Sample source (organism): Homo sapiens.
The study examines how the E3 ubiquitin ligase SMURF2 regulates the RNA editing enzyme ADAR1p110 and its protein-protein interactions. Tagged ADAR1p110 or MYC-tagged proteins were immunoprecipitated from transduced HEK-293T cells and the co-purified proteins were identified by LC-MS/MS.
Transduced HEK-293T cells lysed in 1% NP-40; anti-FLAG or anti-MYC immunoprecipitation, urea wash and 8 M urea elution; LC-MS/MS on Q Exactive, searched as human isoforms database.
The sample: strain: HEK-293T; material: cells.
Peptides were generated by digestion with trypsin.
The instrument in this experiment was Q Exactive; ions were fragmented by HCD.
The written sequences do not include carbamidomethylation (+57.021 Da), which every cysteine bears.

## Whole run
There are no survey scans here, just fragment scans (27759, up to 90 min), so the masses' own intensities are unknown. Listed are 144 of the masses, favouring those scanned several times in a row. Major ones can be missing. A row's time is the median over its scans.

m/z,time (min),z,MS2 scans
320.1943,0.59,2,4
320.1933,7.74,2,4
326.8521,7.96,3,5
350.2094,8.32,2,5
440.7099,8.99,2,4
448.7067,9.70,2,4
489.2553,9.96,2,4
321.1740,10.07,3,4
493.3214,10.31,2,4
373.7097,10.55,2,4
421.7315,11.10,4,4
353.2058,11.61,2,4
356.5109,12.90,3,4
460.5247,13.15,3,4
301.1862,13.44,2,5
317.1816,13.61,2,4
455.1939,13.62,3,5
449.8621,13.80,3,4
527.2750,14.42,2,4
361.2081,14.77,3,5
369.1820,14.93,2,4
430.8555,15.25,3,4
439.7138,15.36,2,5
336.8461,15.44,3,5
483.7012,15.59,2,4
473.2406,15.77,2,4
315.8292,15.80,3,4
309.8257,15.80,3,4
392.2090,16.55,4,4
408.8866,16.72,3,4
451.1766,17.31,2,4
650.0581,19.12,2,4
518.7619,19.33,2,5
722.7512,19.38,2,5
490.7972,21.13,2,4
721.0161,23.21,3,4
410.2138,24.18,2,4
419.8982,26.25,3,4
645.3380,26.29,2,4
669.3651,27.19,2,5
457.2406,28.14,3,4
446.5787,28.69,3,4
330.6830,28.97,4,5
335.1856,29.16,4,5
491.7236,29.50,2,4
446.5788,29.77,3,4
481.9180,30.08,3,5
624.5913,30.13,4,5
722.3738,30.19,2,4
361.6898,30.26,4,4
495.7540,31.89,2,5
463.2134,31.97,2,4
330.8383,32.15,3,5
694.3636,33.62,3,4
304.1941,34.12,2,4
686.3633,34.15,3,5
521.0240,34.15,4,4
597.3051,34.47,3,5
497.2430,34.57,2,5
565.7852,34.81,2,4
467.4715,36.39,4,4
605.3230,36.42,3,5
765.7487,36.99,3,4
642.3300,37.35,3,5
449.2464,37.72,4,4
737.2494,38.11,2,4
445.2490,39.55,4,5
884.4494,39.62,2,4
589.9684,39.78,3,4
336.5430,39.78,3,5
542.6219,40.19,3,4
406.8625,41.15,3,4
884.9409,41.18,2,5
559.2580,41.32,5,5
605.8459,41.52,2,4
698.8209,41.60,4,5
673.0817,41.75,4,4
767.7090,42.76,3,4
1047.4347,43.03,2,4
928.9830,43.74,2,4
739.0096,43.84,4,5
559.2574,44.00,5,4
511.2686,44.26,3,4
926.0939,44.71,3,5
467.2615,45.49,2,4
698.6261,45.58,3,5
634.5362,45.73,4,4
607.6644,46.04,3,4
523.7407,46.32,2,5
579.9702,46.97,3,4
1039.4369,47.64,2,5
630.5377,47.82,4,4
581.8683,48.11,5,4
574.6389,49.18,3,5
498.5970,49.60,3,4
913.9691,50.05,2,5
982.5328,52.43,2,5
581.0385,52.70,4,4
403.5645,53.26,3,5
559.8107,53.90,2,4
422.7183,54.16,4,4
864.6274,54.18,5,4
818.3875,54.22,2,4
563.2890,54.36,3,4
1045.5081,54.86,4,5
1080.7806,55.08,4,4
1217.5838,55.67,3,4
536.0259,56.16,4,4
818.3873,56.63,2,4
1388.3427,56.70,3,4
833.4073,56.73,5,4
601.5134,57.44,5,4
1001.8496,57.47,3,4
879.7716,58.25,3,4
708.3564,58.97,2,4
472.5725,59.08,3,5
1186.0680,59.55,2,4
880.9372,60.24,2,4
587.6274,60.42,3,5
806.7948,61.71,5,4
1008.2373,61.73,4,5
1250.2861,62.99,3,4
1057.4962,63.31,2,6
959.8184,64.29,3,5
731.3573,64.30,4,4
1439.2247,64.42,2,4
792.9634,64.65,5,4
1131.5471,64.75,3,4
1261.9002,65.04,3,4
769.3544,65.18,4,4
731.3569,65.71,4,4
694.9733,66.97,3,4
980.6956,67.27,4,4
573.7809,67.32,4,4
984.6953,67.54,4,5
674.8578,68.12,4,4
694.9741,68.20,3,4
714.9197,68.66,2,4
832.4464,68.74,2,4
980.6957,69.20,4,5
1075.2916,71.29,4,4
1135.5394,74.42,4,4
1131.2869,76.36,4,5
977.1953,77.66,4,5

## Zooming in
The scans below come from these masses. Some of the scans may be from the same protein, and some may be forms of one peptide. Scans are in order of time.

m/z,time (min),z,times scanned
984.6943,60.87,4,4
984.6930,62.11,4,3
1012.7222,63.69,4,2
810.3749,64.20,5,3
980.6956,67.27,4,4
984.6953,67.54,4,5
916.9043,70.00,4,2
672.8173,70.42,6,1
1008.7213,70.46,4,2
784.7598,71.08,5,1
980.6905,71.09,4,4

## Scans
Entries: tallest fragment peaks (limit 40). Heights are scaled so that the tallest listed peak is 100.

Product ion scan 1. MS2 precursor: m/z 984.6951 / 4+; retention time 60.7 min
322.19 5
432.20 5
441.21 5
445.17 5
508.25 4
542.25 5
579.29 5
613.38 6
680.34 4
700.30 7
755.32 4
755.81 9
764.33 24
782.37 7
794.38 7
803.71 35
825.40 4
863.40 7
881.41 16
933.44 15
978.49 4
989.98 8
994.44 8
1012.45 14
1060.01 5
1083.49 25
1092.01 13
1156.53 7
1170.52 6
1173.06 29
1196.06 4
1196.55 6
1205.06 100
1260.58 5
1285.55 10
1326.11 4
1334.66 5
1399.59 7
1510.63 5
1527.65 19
Match: ALHGEATNSMASDNQPEGM[Oxidation]ISESLDNLESM[Oxidation]MPNKVR
How sure: 0.50
Lower-ranked matches: ALHGEATNSMASDNQPEGM[Oxidation]ISESLDNLESMM[Oxidation]PNKVR (prob. 0.50)
Protein: Double-stranded RNA-specific adenosine deaminase (ADAR, P55265)
Interpreted peaks (best match):
322.19 5 b3
432.20 5 b9-H2O 2+
441.21 5 b9 2+
445.17 5 internal SDNQ
508.25 4 b5
542.25 5 unassigned
579.29 5 b6
613.38 6 y5
680.34 4 b7
700.30 7 b14 2+
755.32 4 b15-H2O 2+
755.81 9 b15-NH3 2+
764.33 24 b15 2+
782.37 7 unassigned
794.38 7 b8
803.71 35 y21 3+
825.40 4 y14 2+
863.40 7 b9-H2O
881.41 16 b9
933.44 15 y16 2+
978.49 4 y8
989.98 8 y17 2+
994.44 8 b10-H2O
1012.45 14 b10
1060.01 5 y19-CH4SO 2+
1083.49 25 b11
1092.01 13 y19 2+
1156.53 7 y20 2+
1170.52 6 b12
1173.06 29 y21-CH4SO 2+
1196.06 4 y21-H2O 2+
1196.55 6 y21-NH3 2+
1205.06 100 y21 2+
1260.58 5 y22-NH3 2+
1285.55 10 b13
1326.11 4 y23 2+
1334.66 5 y11
1399.59 7 b14
1510.63 5 b15-NH3
1527.65 19 b15

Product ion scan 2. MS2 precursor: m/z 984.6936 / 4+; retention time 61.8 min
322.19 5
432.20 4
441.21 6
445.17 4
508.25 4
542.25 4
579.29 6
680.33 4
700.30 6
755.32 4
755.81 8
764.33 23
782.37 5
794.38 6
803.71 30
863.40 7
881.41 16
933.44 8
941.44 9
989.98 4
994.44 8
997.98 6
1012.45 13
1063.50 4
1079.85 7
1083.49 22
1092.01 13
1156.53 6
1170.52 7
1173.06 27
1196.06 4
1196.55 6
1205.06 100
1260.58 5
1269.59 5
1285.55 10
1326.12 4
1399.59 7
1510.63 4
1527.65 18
Match: ALHGEATNSMASDNQPEGMISESLDNLESM[Oxidation]M[Oxidation]PNKVR
How sure: 0.55
Lower-ranked matches: ALHGEATNSMASDNQPEGM[Oxidation]ISESLDNLESM[Oxidation]MPNKVR (prob. 0.20); ALHGEATNSMASDNQPEGM[Oxidation]ISESLDNLESMM[Oxidation]PNKVR (prob. 0.15)
Protein: Double-stranded RNA-specific adenosine deaminase (ADAR, P55265)
Interpreted peaks (best match):
322.19 5 b3
432.20 4 b9-H2O 2+
441.21 6 b9 2+
445.17 4 internal SDNQ
508.25 4 b5
542.25 4 b11 2+
579.29 6 b6
680.33 4 b7
700.30 6 b14 2+
755.32 4 b15-H2O 2+
755.81 8 b15-NH3 2+
764.33 23 b15 2+
782.37 5 unassigned
794.38 6 b8
803.71 30 y21 3+
863.40 7 b9-H2O
881.41 16 b9
933.44 8 unassigned
941.44 9 y16 2+
989.98 4 unassigned
994.44 8 b10-H2O
997.98 6 y17 2+
1012.45 13 b10
1063.50 4 y18 2+
1079.85 7 unassigned
1083.49 22 b11
1092.01 13 y19 2+
1156.53 6 y20 2+
1170.52 7 b12
1173.06 27 y21-CH4SO 2+
1196.06 4 y21-H2O 2+
1196.55 6 y21-NH3 2+
1205.06 100 y21 2+
1260.58 5 y22-NH3 2+
1269.59 5 unassigned
1285.55 10 b13
1326.12 4 y23 2+
1399.59 7 b14
1510.63 4 b15-NH3
1527.65 18 b15

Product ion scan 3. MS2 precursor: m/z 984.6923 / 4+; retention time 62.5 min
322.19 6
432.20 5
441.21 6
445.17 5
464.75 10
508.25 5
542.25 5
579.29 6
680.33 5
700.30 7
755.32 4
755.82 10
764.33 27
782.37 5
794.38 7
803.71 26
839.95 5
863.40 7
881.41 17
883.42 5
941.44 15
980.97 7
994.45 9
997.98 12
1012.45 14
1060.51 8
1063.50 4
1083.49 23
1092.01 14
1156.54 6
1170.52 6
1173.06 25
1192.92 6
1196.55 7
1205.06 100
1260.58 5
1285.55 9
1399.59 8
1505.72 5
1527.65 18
Match: ALHGEATNSMASDNQPEGMISESLDNLESM[Oxidation]M[Oxidation]PNKVR
How sure: 0.90
Protein: Double-stranded RNA-specific adenosine deaminase (ADAR, P55265)
Interpreted peaks:
322.19 6 b3
432.20 5 b9-H2O 2+
441.21 6 b9 2+
445.17 5 internal SDNQ
464.75 10 unassigned
508.25 5 b5
542.25 5 b11 2+
579.29 6 b6
680.33 5 b7
700.30 7 b14 2+
755.32 4 b15-H2O 2+
755.82 10 b15-NH3 2+
764.33 27 b15 2+
782.37 5 unassigned
794.38 7 b8
803.71 26 y21 3+
839.95 5 unassigned
863.40 7 b9-H2O
881.41 17 b9
883.42 5 unassigned
941.44 15 y16 2+
980.97 7 unassigned
994.45 9 b10-H2O
997.98 12 y17 2+
1012.45 14 b10
1060.51 8 unassigned
1063.50 4 y18 2+
1083.49 23 b11
1092.01 14 y19 2+
1156.54 6 y20 2+
1170.52 6 b12
1173.06 25 y21-CH4SO 2+
1192.92 6 unassigned
1196.55 7 y21-NH3 2+
1205.06 100 y21 2+
1260.58 5 y22-NH3 2+
1285.55 9 b13
1399.59 8 b14
1505.72 5 unassigned
1527.65 18 b15

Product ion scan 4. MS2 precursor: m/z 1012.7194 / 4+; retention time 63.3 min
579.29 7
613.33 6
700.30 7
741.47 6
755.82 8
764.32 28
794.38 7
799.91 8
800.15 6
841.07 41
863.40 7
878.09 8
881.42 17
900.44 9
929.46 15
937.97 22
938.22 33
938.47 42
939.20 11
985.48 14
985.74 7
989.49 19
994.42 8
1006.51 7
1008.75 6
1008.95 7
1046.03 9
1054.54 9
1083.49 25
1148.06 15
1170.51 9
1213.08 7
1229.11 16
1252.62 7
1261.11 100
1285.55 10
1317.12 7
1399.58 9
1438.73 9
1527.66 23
Relative to scan 3, this peptide measures about 112.11 Da heavier. The peaks in common include scan 3's b9, b11, b12, b13, b14, b14 2+, b15 and b15 2+. Shifted by that mass, divided by the ion's charge: scan 3's y19 2+ to 1148.06 (y20 2+ here), y21 2+ to 1261.11 (y22 2+ here), y21 3+ to 841.07 (y22 3+ here).
Match: ALHGEATNSMASDNQPEGM[Oxidation]ISESLDNLESMMPNKVRK
How sure: 0.85
Protein: Double-stranded RNA-specific adenosine deaminase (ADAR, P55265)
Interpreted peaks:
579.29 7 b6
613.33 6 unassigned
700.30 7 b14 2+
741.47 6 y6
755.82 8 b15-NH3 2+
764.32 28 b15 2+
794.38 7 b8
799.91 8 unassigned
800.15 6 unassigned
841.07 41 y22 3+
863.40 7 b9-H2O
878.09 8 unassigned
881.42 17 b9
900.44 9 unassigned
929.46 15 unassigned
937.97 22 unassigned
938.22 33 unassigned
938.47 42 unassigned
939.20 11 unassigned
985.48 14 unassigned
985.74 7 unassigned
989.49 19 y17 2+
994.42 8 b10-H2O
1006.51 7 unassigned
1008.75 6 unassigned
1008.95 7 unassigned
1046.03 9 y18 2+
1054.54 9 unassigned
1083.49 25 b11
1148.06 15 y20 2+
1170.51 9 b12
1213.08 7 unassigned
1229.11 16 y22-CH4SO 2+
1252.62 7 y22-NH3 2+
1261.11 100 y22 2+
1285.55 10 b13
1317.12 7 unassigned
1399.58 9 b14
1438.73 9 unassigned
1527.66 23 b15

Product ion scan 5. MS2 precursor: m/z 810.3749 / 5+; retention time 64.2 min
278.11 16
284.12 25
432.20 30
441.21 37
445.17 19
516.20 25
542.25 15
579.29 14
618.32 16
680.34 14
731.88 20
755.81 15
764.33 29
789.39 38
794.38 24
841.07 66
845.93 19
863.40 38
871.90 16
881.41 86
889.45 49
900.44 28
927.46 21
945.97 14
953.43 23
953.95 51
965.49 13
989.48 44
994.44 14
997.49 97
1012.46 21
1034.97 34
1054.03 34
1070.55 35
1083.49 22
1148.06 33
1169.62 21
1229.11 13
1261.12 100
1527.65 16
Match: ALHGEATNSMASDNQPEGMISESLDNLESM[Oxidation]MPNKVRK
How sure: 0.45
Lower-ranked matches: ALHGEATNSMASDNQPEGMISESLDNLESMM[Oxidation]PNKVRK (prob. 0.45)
Protein: Double-stranded RNA-specific adenosine deaminase (ADAR, P55265)
Interpreted peaks (best match):
278.11 16 unassigned
284.12 25 internal PEG
432.20 30 b9-H2O 2+
441.21 37 b9 2+
445.17 19 internal SDNQ
516.20 25 unassigned
542.25 15 b11 2+
579.29 14 b6
618.32 16 y10 2+
680.34 14 b7
731.88 20 y12 2+
755.81 15 b15-NH3 2+
764.33 29 b15 2+
789.39 38 y13 2+
794.38 24 b8
841.07 66 y22 3+
845.93 19 y14 2+
863.40 38 b9-H2O
871.90 16 unassigned
881.41 86 b9
889.45 49 y15 2+
900.44 28 unassigned
927.46 21 unassigned
945.97 14 unassigned
953.43 23 unassigned
953.95 51 unassigned
965.49 13 y17-CH4SO 2+
989.48 44 unassigned
994.44 14 b10-H2O
997.49 97 y17 2+
1012.46 21 b10
1034.97 34 unassigned
1054.03 34 y18 2+
1070.55 35 unassigned
1083.49 22 b11
1148.06 33 y20 2+
1169.62 21 unassigned
1229.11 13 y22-CH4SO 2+
1261.12 100 y22 2+
1527.65 16 b15

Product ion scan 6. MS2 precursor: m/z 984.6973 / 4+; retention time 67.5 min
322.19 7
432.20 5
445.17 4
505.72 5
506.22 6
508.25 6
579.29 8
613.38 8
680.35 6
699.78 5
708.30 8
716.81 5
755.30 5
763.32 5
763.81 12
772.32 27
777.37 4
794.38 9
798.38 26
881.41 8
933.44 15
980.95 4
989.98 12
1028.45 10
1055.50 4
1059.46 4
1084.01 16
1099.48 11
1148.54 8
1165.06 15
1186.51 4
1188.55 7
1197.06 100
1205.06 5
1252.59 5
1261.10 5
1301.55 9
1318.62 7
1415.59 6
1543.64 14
The same precursor as scan 3, but 5 min later. A modification may sit on another residue here, which would move the fragments between the two sites. The peaks in common include that scan's b3, b5, b6, b8 and b9.
Match: ALHGEATNSM[Oxidation]ASDNQPEGMISESLDNLESM[Oxidation]MPNKVR
How sure: 0.55
Lower-ranked matches: ALHGEATNSM[Oxidation]ASDNQPEGMISESLDNLESMM[Oxidation]PNKVR (prob. 0.40)
Protein: Double-stranded RNA-specific adenosine deaminase (ADAR, P55265)
Interpreted peaks (best match):
322.19 7 b3
432.20 5 b9-H2O 2+
445.17 4 internal SDNQ
505.72 5 b10-H2O 2+
506.22 6 b10-H2O 2+ isotope
508.25 6 b5
579.29 8 b6
613.38 8 y5
680.35 6 unassigned
699.78 5 b14-NH3 2+
708.30 8 b14 2+
716.81 5 unassigned
755.30 5 unassigned
763.32 5 b15-H2O 2+
763.81 12 b15-NH3 2+
772.32 27 b15 2+
777.37 4 unassigned
794.38 9 b8
798.38 26 y21 3+
881.41 8 b9
933.44 15 y16 2+
980.95 4 unassigned
989.98 12 y17 2+
1028.45 10 b10
1055.50 4 y18 2+
1059.46 4 unassigned
1084.01 16 y19 2+
1099.48 11 b11
1148.54 8 y20 2+
1165.06 15 y21-CH4SO 2+
1186.51 4 b12
1188.55 7 y21-NH3 2+
1197.06 100 y21 2+
1205.06 5 unassigned
1252.59 5 y22-NH3 2+
1261.10 5 y22 2+
1301.55 9 b13
1318.62 7 unassigned
1415.59 6 b14
1543.64 14 b15

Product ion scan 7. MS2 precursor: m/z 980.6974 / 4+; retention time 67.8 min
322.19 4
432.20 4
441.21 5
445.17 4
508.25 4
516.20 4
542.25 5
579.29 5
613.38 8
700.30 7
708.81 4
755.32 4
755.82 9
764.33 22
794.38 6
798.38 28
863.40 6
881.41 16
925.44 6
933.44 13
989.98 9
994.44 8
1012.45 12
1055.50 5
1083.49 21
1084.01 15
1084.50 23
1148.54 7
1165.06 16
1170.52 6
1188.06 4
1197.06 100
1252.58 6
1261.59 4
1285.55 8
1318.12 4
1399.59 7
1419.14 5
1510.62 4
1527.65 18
Match: ALHGEATNSMASDNQPEGMISESLDNLESM[Oxidation]MPNKVR
How sure: 0.50
Lower-ranked matches: ALHGEATNSMASDNQPEGMISESLDNLESMM[Oxidation]PNKVR (prob. 0.40)
Protein: Double-stranded RNA-specific adenosine deaminase (ADAR, P55265)
Interpreted peaks (best match):
322.19 4 b3
432.20 4 b9-H2O 2+
441.21 5 b9 2+
445.17 4 internal SDNQ
508.25 4 b5
516.20 4 unassigned
542.25 5 b11 2+
579.29 5 b6
613.38 8 y5
700.30 7 b14 2+
708.81 4 unassigned
755.32 4 b15-H2O 2+
755.82 9 b15-NH3 2+
764.33 22 b15 2+
794.38 6 b8
798.38 28 y21 3+
863.40 6 b9-H2O
881.41 16 b9
925.44 6 unassigned
933.44 13 y16 2+
989.98 9 y17 2+
994.44 8 b10-H2O
1012.45 12 b10
1055.50 5 y18 2+
1083.49 21 b11
1084.01 15 y19 2+
1084.50 23 y19 2+ isotope
1148.54 7 y20 2+
1165.06 16 y21-CH4SO 2+
1170.52 6 b12
1188.06 4 y21-H2O 2+
1197.06 100 y21 2+
1252.58 6 y22-NH3 2+
1261.59 4 unassigned
1285.55 8 b13
1318.12 4 y23 2+
1399.59 7 b14
1419.14 5 y25 2+
1510.62 4 b15-NH3
1527.65 18 b15

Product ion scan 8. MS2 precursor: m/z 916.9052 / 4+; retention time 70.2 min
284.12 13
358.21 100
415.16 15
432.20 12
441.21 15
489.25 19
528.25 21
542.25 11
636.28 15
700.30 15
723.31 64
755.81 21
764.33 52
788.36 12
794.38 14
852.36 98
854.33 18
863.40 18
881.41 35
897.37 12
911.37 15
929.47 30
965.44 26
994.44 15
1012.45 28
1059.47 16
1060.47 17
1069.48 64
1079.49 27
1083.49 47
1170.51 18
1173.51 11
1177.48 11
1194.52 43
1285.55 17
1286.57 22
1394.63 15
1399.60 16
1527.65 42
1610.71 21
Relative to scan 3, this peptide measures about 271.15 Da lighter. The peaks in common include scan 3's b11, b11 2+, b12, b13, b14, b14 2+, b15 and b15 2+. Shifted by that mass, divided by the ion's charge: scan 3's y21 2+ to 1069.48 (y19 2+ here).
Match: ALHGEATNSMASDNQPEGMISESLDNLESM[Oxidation]MPNK
How sure: 0.90
Lower-ranked matches: ALHGEATNSMASDNQPEGMISESLDNLESMM[Oxidation]PNK (prob. 0.10)
Protein: Double-stranded RNA-specific adenosine deaminase (ADAR, P55265)
Interpreted peaks (best match):
284.12 13 internal PEG
358.21 100 y3
415.16 15 internal PEGM
432.20 12 b9-H2O 2+
441.21 15 b9 2+
489.25 19 y4
528.25 21 internal PEGMI
542.25 11 b11 2+
636.28 15 y5
700.30 15 b14 2+
723.31 64 y6
755.81 21 b15-NH3 2+
764.33 52 b15 2+
788.36 12 y7-CH4SO
794.38 14 b8
852.36 98 y7
854.33 18 unassigned
863.40 18 b9-H2O
881.41 35 b9
897.37 12 b18-NH3 2+
911.37 15 unassigned
929.47 30 unassigned
965.44 26 y8
994.44 15 b10-H2O
1012.45 28 b10
1059.47 16 unassigned
1060.47 17 y19-H2O 2+
1069.48 64 y19 2+
1079.49 27 y9
1083.49 47 b11
1170.51 18 b12
1173.51 11 unassigned
1177.48 11 y10-NH3
1194.52 43 y10
1285.55 17 b13
1286.57 22 unassigned
1394.63 15 y12
1399.60 16 b14
1527.65 42 b15
1610.71 21 y14

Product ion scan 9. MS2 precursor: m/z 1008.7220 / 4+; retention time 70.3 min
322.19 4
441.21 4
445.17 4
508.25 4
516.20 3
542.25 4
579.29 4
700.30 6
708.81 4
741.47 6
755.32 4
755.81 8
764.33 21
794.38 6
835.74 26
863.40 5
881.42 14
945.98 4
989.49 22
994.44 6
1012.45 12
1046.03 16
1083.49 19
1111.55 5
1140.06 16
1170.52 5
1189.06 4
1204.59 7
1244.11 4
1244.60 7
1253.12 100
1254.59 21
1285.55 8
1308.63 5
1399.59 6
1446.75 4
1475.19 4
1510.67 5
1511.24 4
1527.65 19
Compared with scan 4, this peptide measures about 15.99 Da lighter. The peaks in common include that scan's b13, b14, b14 2+, b15, b15 2+, y6, y17 2+ and y18 2+. Moved by the same mass, divided by the ion's charge: that scan's y20 2+ to 1140.06, y22 2+ to 1253.12, y22 3+ to 835.74.
Match: ALHGEATNSMASDNQPEGMISESLDNLESMMPNKVRK
How sure: 0.99
Protein: Double-stranded RNA-specific adenosine deaminase (ADAR, P55265)
Interpreted peaks:
322.19 4 b3
441.21 4 b9 2+
445.17 4 internal SDNQ
508.25 4 b5
516.20 3 unassigned
542.25 4 b11 2+
579.29 4 b6
700.30 6 b14 2+
708.81 4 unassigned
741.47 6 y6
755.32 4 b15-H2O 2+
755.81 8 b15-NH3 2+
764.33 21 b15 2+
794.38 6 b8
835.74 26 y22 3+
863.40 5 b9-H2O
881.42 14 b9
945.98 4 y16 2+
989.49 22 y17 2+
994.44 6 b10-H2O
1012.45 12 b10
1046.03 16 y18 2+
1083.49 19 b11
1111.55 5 y19 2+
1140.06 16 y20 2+
1170.52 5 b12
1189.06 4 unassigned
1204.59 7 y21 2+
1244.11 4 y22-H2O 2+
1244.60 7 y22-NH3 2+
1253.12 100 y22 2+
1254.59 21 unassigned
1285.55 8 b13
1308.63 5 y23-NH3 2+
1399.59 6 b14
1446.75 4 y12
1475.19 4 y26 2+
1510.67 5 unassigned
1511.24 4 unassigned
1527.65 19 b15

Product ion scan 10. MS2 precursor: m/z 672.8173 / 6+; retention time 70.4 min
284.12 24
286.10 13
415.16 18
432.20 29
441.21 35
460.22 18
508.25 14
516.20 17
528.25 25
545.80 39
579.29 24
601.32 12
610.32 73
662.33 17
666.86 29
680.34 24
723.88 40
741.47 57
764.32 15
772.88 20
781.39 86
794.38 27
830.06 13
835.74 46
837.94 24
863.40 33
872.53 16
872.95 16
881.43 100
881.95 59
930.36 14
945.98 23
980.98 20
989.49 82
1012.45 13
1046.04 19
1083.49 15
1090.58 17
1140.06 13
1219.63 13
Same neutral mass as scan 9, in a different charge state and at about the same time. The peaks in common include that scan's b11, b15 2+, y6, y16 2+, y17 2+, y18 2+, y20 2+ and y22 3+.
Match: ALHGEATNSMASDNQPEGMISESLDNLESMMPNKVRK
How sure: 0.99
Protein: Double-stranded RNA-specific adenosine deaminase (ADAR, P55265)
Interpreted peaks:
284.12 24 internal PEG
286.10 13 unassigned
415.16 18 internal PEGM
432.20 29 b9-H2O 2+
441.21 35 b9 2+
460.22 18 unassigned
508.25 14 b5
516.20 17 unassigned
528.25 25 internal PEGMI
545.80 39 y9 2+
579.29 24 b6
601.32 12 y10-H2O 2+
610.32 73 y10 2+
662.33 17 b7-H2O
666.86 29 y11 2+
680.34 24 b7
723.88 40 y12 2+
741.47 57 y6
764.32 15 b15 2+
772.88 20 y13-NH3 2+
781.39 86 y13 2+
794.38 27 b8
830.06 13 unassigned
835.74 46 y22 3+
837.94 24 y14 2+
863.40 33 b9-H2O
872.53 16 unassigned
872.95 16 y15-NH3 2+
881.43 100 unassigned
881.95 59 unassigned
930.36 14 unassigned
945.98 23 y16 2+
980.98 20 y17-NH3 2+
989.49 82 y17 2+
1012.45 13 b10
1046.04 19 y18 2+
1083.49 15 b11
1090.58 17 y9
1140.06 13 y20 2+
1219.63 13 y10

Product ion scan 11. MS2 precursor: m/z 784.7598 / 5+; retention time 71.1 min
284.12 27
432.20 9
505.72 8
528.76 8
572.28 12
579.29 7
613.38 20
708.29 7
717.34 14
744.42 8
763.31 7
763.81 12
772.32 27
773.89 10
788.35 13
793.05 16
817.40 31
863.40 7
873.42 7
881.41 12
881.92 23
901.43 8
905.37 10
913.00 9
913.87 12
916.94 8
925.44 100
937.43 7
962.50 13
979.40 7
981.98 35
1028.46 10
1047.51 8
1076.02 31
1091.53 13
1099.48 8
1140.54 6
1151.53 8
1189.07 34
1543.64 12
Relative to scan 4, the neutral mass is about 128.09 Da lighter. Shared peaks include scan 4's b6 and b9. Shifted by that mass, divided by the ion's charge: scan 4's y6 to 613.38 (y5 here), y17 2+ to 925.44 (y16 2+ here), y18 2+ to 981.98 (y17 2+ here).
Match: ALHGEATNSM[Oxidation]ASDNQPEGMISESLDNLESMMPNKVR
How sure: 0.99
Protein: Double-stranded RNA-specific adenosine deaminase (ADAR, P55265)
Interpreted peaks:
284.12 27 internal PEG
432.20 9 b9-H2O 2+
505.72 8 b10-H2O 2+
528.76 8 unassigned
572.28 12 unassigned
579.29 7 b6
613.38 20 y5
708.29 7 b14 2+
717.34 14 y12 2+
744.42 8 y6
763.31 7 b15-H2O 2+
763.81 12 b15-NH3 2+
772.32 27 b15 2+
773.89 10 y13 2+
788.35 13 unassigned
793.05 16 y21 3+
817.40 31 y14 2+
863.40 7 b9-H2O
873.42 7 y15-NH3 2+
881.41 12 b9
881.92 23 y15 2+
901.43 8 unassigned
905.37 10 b18-NH3 2+
913.00 9 unassigned
913.87 12 b18 2+
916.94 8 y16-NH3 2+
925.44 100 y16 2+
937.43 7 unassigned
962.50 13 y8
979.40 7 b19 2+
981.98 35 y17 2+
1028.46 10 b10
1047.51 8 y18 2+
1076.02 31 y19 2+
1091.53 13 y9
1099.48 8 b11
1140.54 6 y20 2+
1151.53 8 unassigned
1189.07 34 y21 2+
1543.64 12 b15

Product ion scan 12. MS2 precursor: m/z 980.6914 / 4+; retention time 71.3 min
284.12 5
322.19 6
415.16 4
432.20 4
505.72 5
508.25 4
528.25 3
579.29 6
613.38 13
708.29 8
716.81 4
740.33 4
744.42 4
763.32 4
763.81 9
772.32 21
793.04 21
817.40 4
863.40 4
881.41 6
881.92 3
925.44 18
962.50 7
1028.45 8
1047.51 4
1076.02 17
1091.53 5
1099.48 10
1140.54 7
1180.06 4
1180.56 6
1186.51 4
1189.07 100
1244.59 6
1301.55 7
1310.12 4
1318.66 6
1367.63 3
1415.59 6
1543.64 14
Same neutral mass as scan 11, in a different charge state and at about the same time. Recurring here: scan 11's y14 2+, y15 2+, y16 2+, y18 2+, y19 2+, y20 2+, y21 2+ and y21 3+.
Match: ALHGEATNSM[Oxidation]ASDNQPEGMISESLDNLESMMPNKVR
How sure: 0.99
Protein: Double-stranded RNA-specific adenosine deaminase (ADAR, P55265)
Interpreted peaks:
284.12 5 internal PEG
322.19 6 b3
415.16 4 internal PEGM
432.20 4 b9-H2O 2+
505.72 5 b10-H2O 2+
508.25 4 b5
528.25 3 internal PEGMI
579.29 6 b6
613.38 13 y5
708.29 8 b14 2+
716.81 4 unassigned
740.33 4 unassigned
744.42 4 y6
763.32 4 b15-H2O 2+
763.81 9 b15-NH3 2+
772.32 21 b15 2+
793.04 21 y21 3+
817.40 4 y14 2+
863.40 4 b9-H2O
881.41 6 b9
881.92 3 y15 2+
925.44 18 y16 2+
962.50 7 y8
1028.45 8 b10
1047.51 4 y18 2+
1076.02 17 y19 2+
1091.53 5 y9
1099.48 10 b11
1140.54 7 y20 2+
1180.06 4 y21-H2O 2+
1180.56 6 y21-NH3 2+
1186.51 4 b12
1189.07 100 y21 2+
1244.59 6 y22-NH3 2+
1301.55 7 b13
1310.12 4 y23 2+
1318.66 6 y11
1367.63 3 y24 2+
1415.59 6 b14
1543.64 14 b15

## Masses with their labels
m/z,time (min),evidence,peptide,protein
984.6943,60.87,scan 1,ALHGEATNSMASDNQPEGM[Oxidation]ISESLDNLESM[Oxidation]MPNKVR (site uncertain),ADAR
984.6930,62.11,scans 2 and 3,ALHGEATNSMASDNQPEGMISESLDNLESM[Oxidation]M[Oxidation]PNKVR,ADAR
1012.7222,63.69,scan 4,ALHGEATNSMASDNQPEGM[Oxidation]ISESLDNLESMMPNKVRK,ADAR
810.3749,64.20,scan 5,ALHGEATNSMASDNQPEGMISESLDNLESM[Oxidation]MPNKVRK (site uncertain),ADAR
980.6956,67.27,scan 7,ALHGEATNSMASDNQPEGMISESLDNLESM[Oxidation]MPNKVR (site uncertain),ADAR
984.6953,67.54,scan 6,ALHGEATNSM[Oxidation]ASDNQPEGMISESLDNLESM[Oxidation]MPNKVR (site uncertain),ADAR
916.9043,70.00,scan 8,ALHGEATNSMASDNQPEGMISESLDNLESM[Oxidation]MPNK (site uncertain),ADAR
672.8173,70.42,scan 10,ALHGEATNSMASDNQPEGMISESLDNLESMMPNKVRK,ADAR
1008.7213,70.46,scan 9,ALHGEATNSMASDNQPEGMISESLDNLESMMPNKVRK,ADAR
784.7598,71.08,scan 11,ALHGEATNSM[Oxidation]ASDNQPEGMISESLDNLESMMPNKVR,ADAR
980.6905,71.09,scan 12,ALHGEATNSM[Oxidation]ASDNQPEGMISESLDNLESMMPNKVR,ADAR

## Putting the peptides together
- Scans 1, 2, 3, 4, 5, 6, 7, 8, 9, 10, 11 and 12: 3 peptides of Double-stranded RNA-specific adenosine deaminase (ADAR, P55265). These scans cover residues 679-715 of its 1226 residues.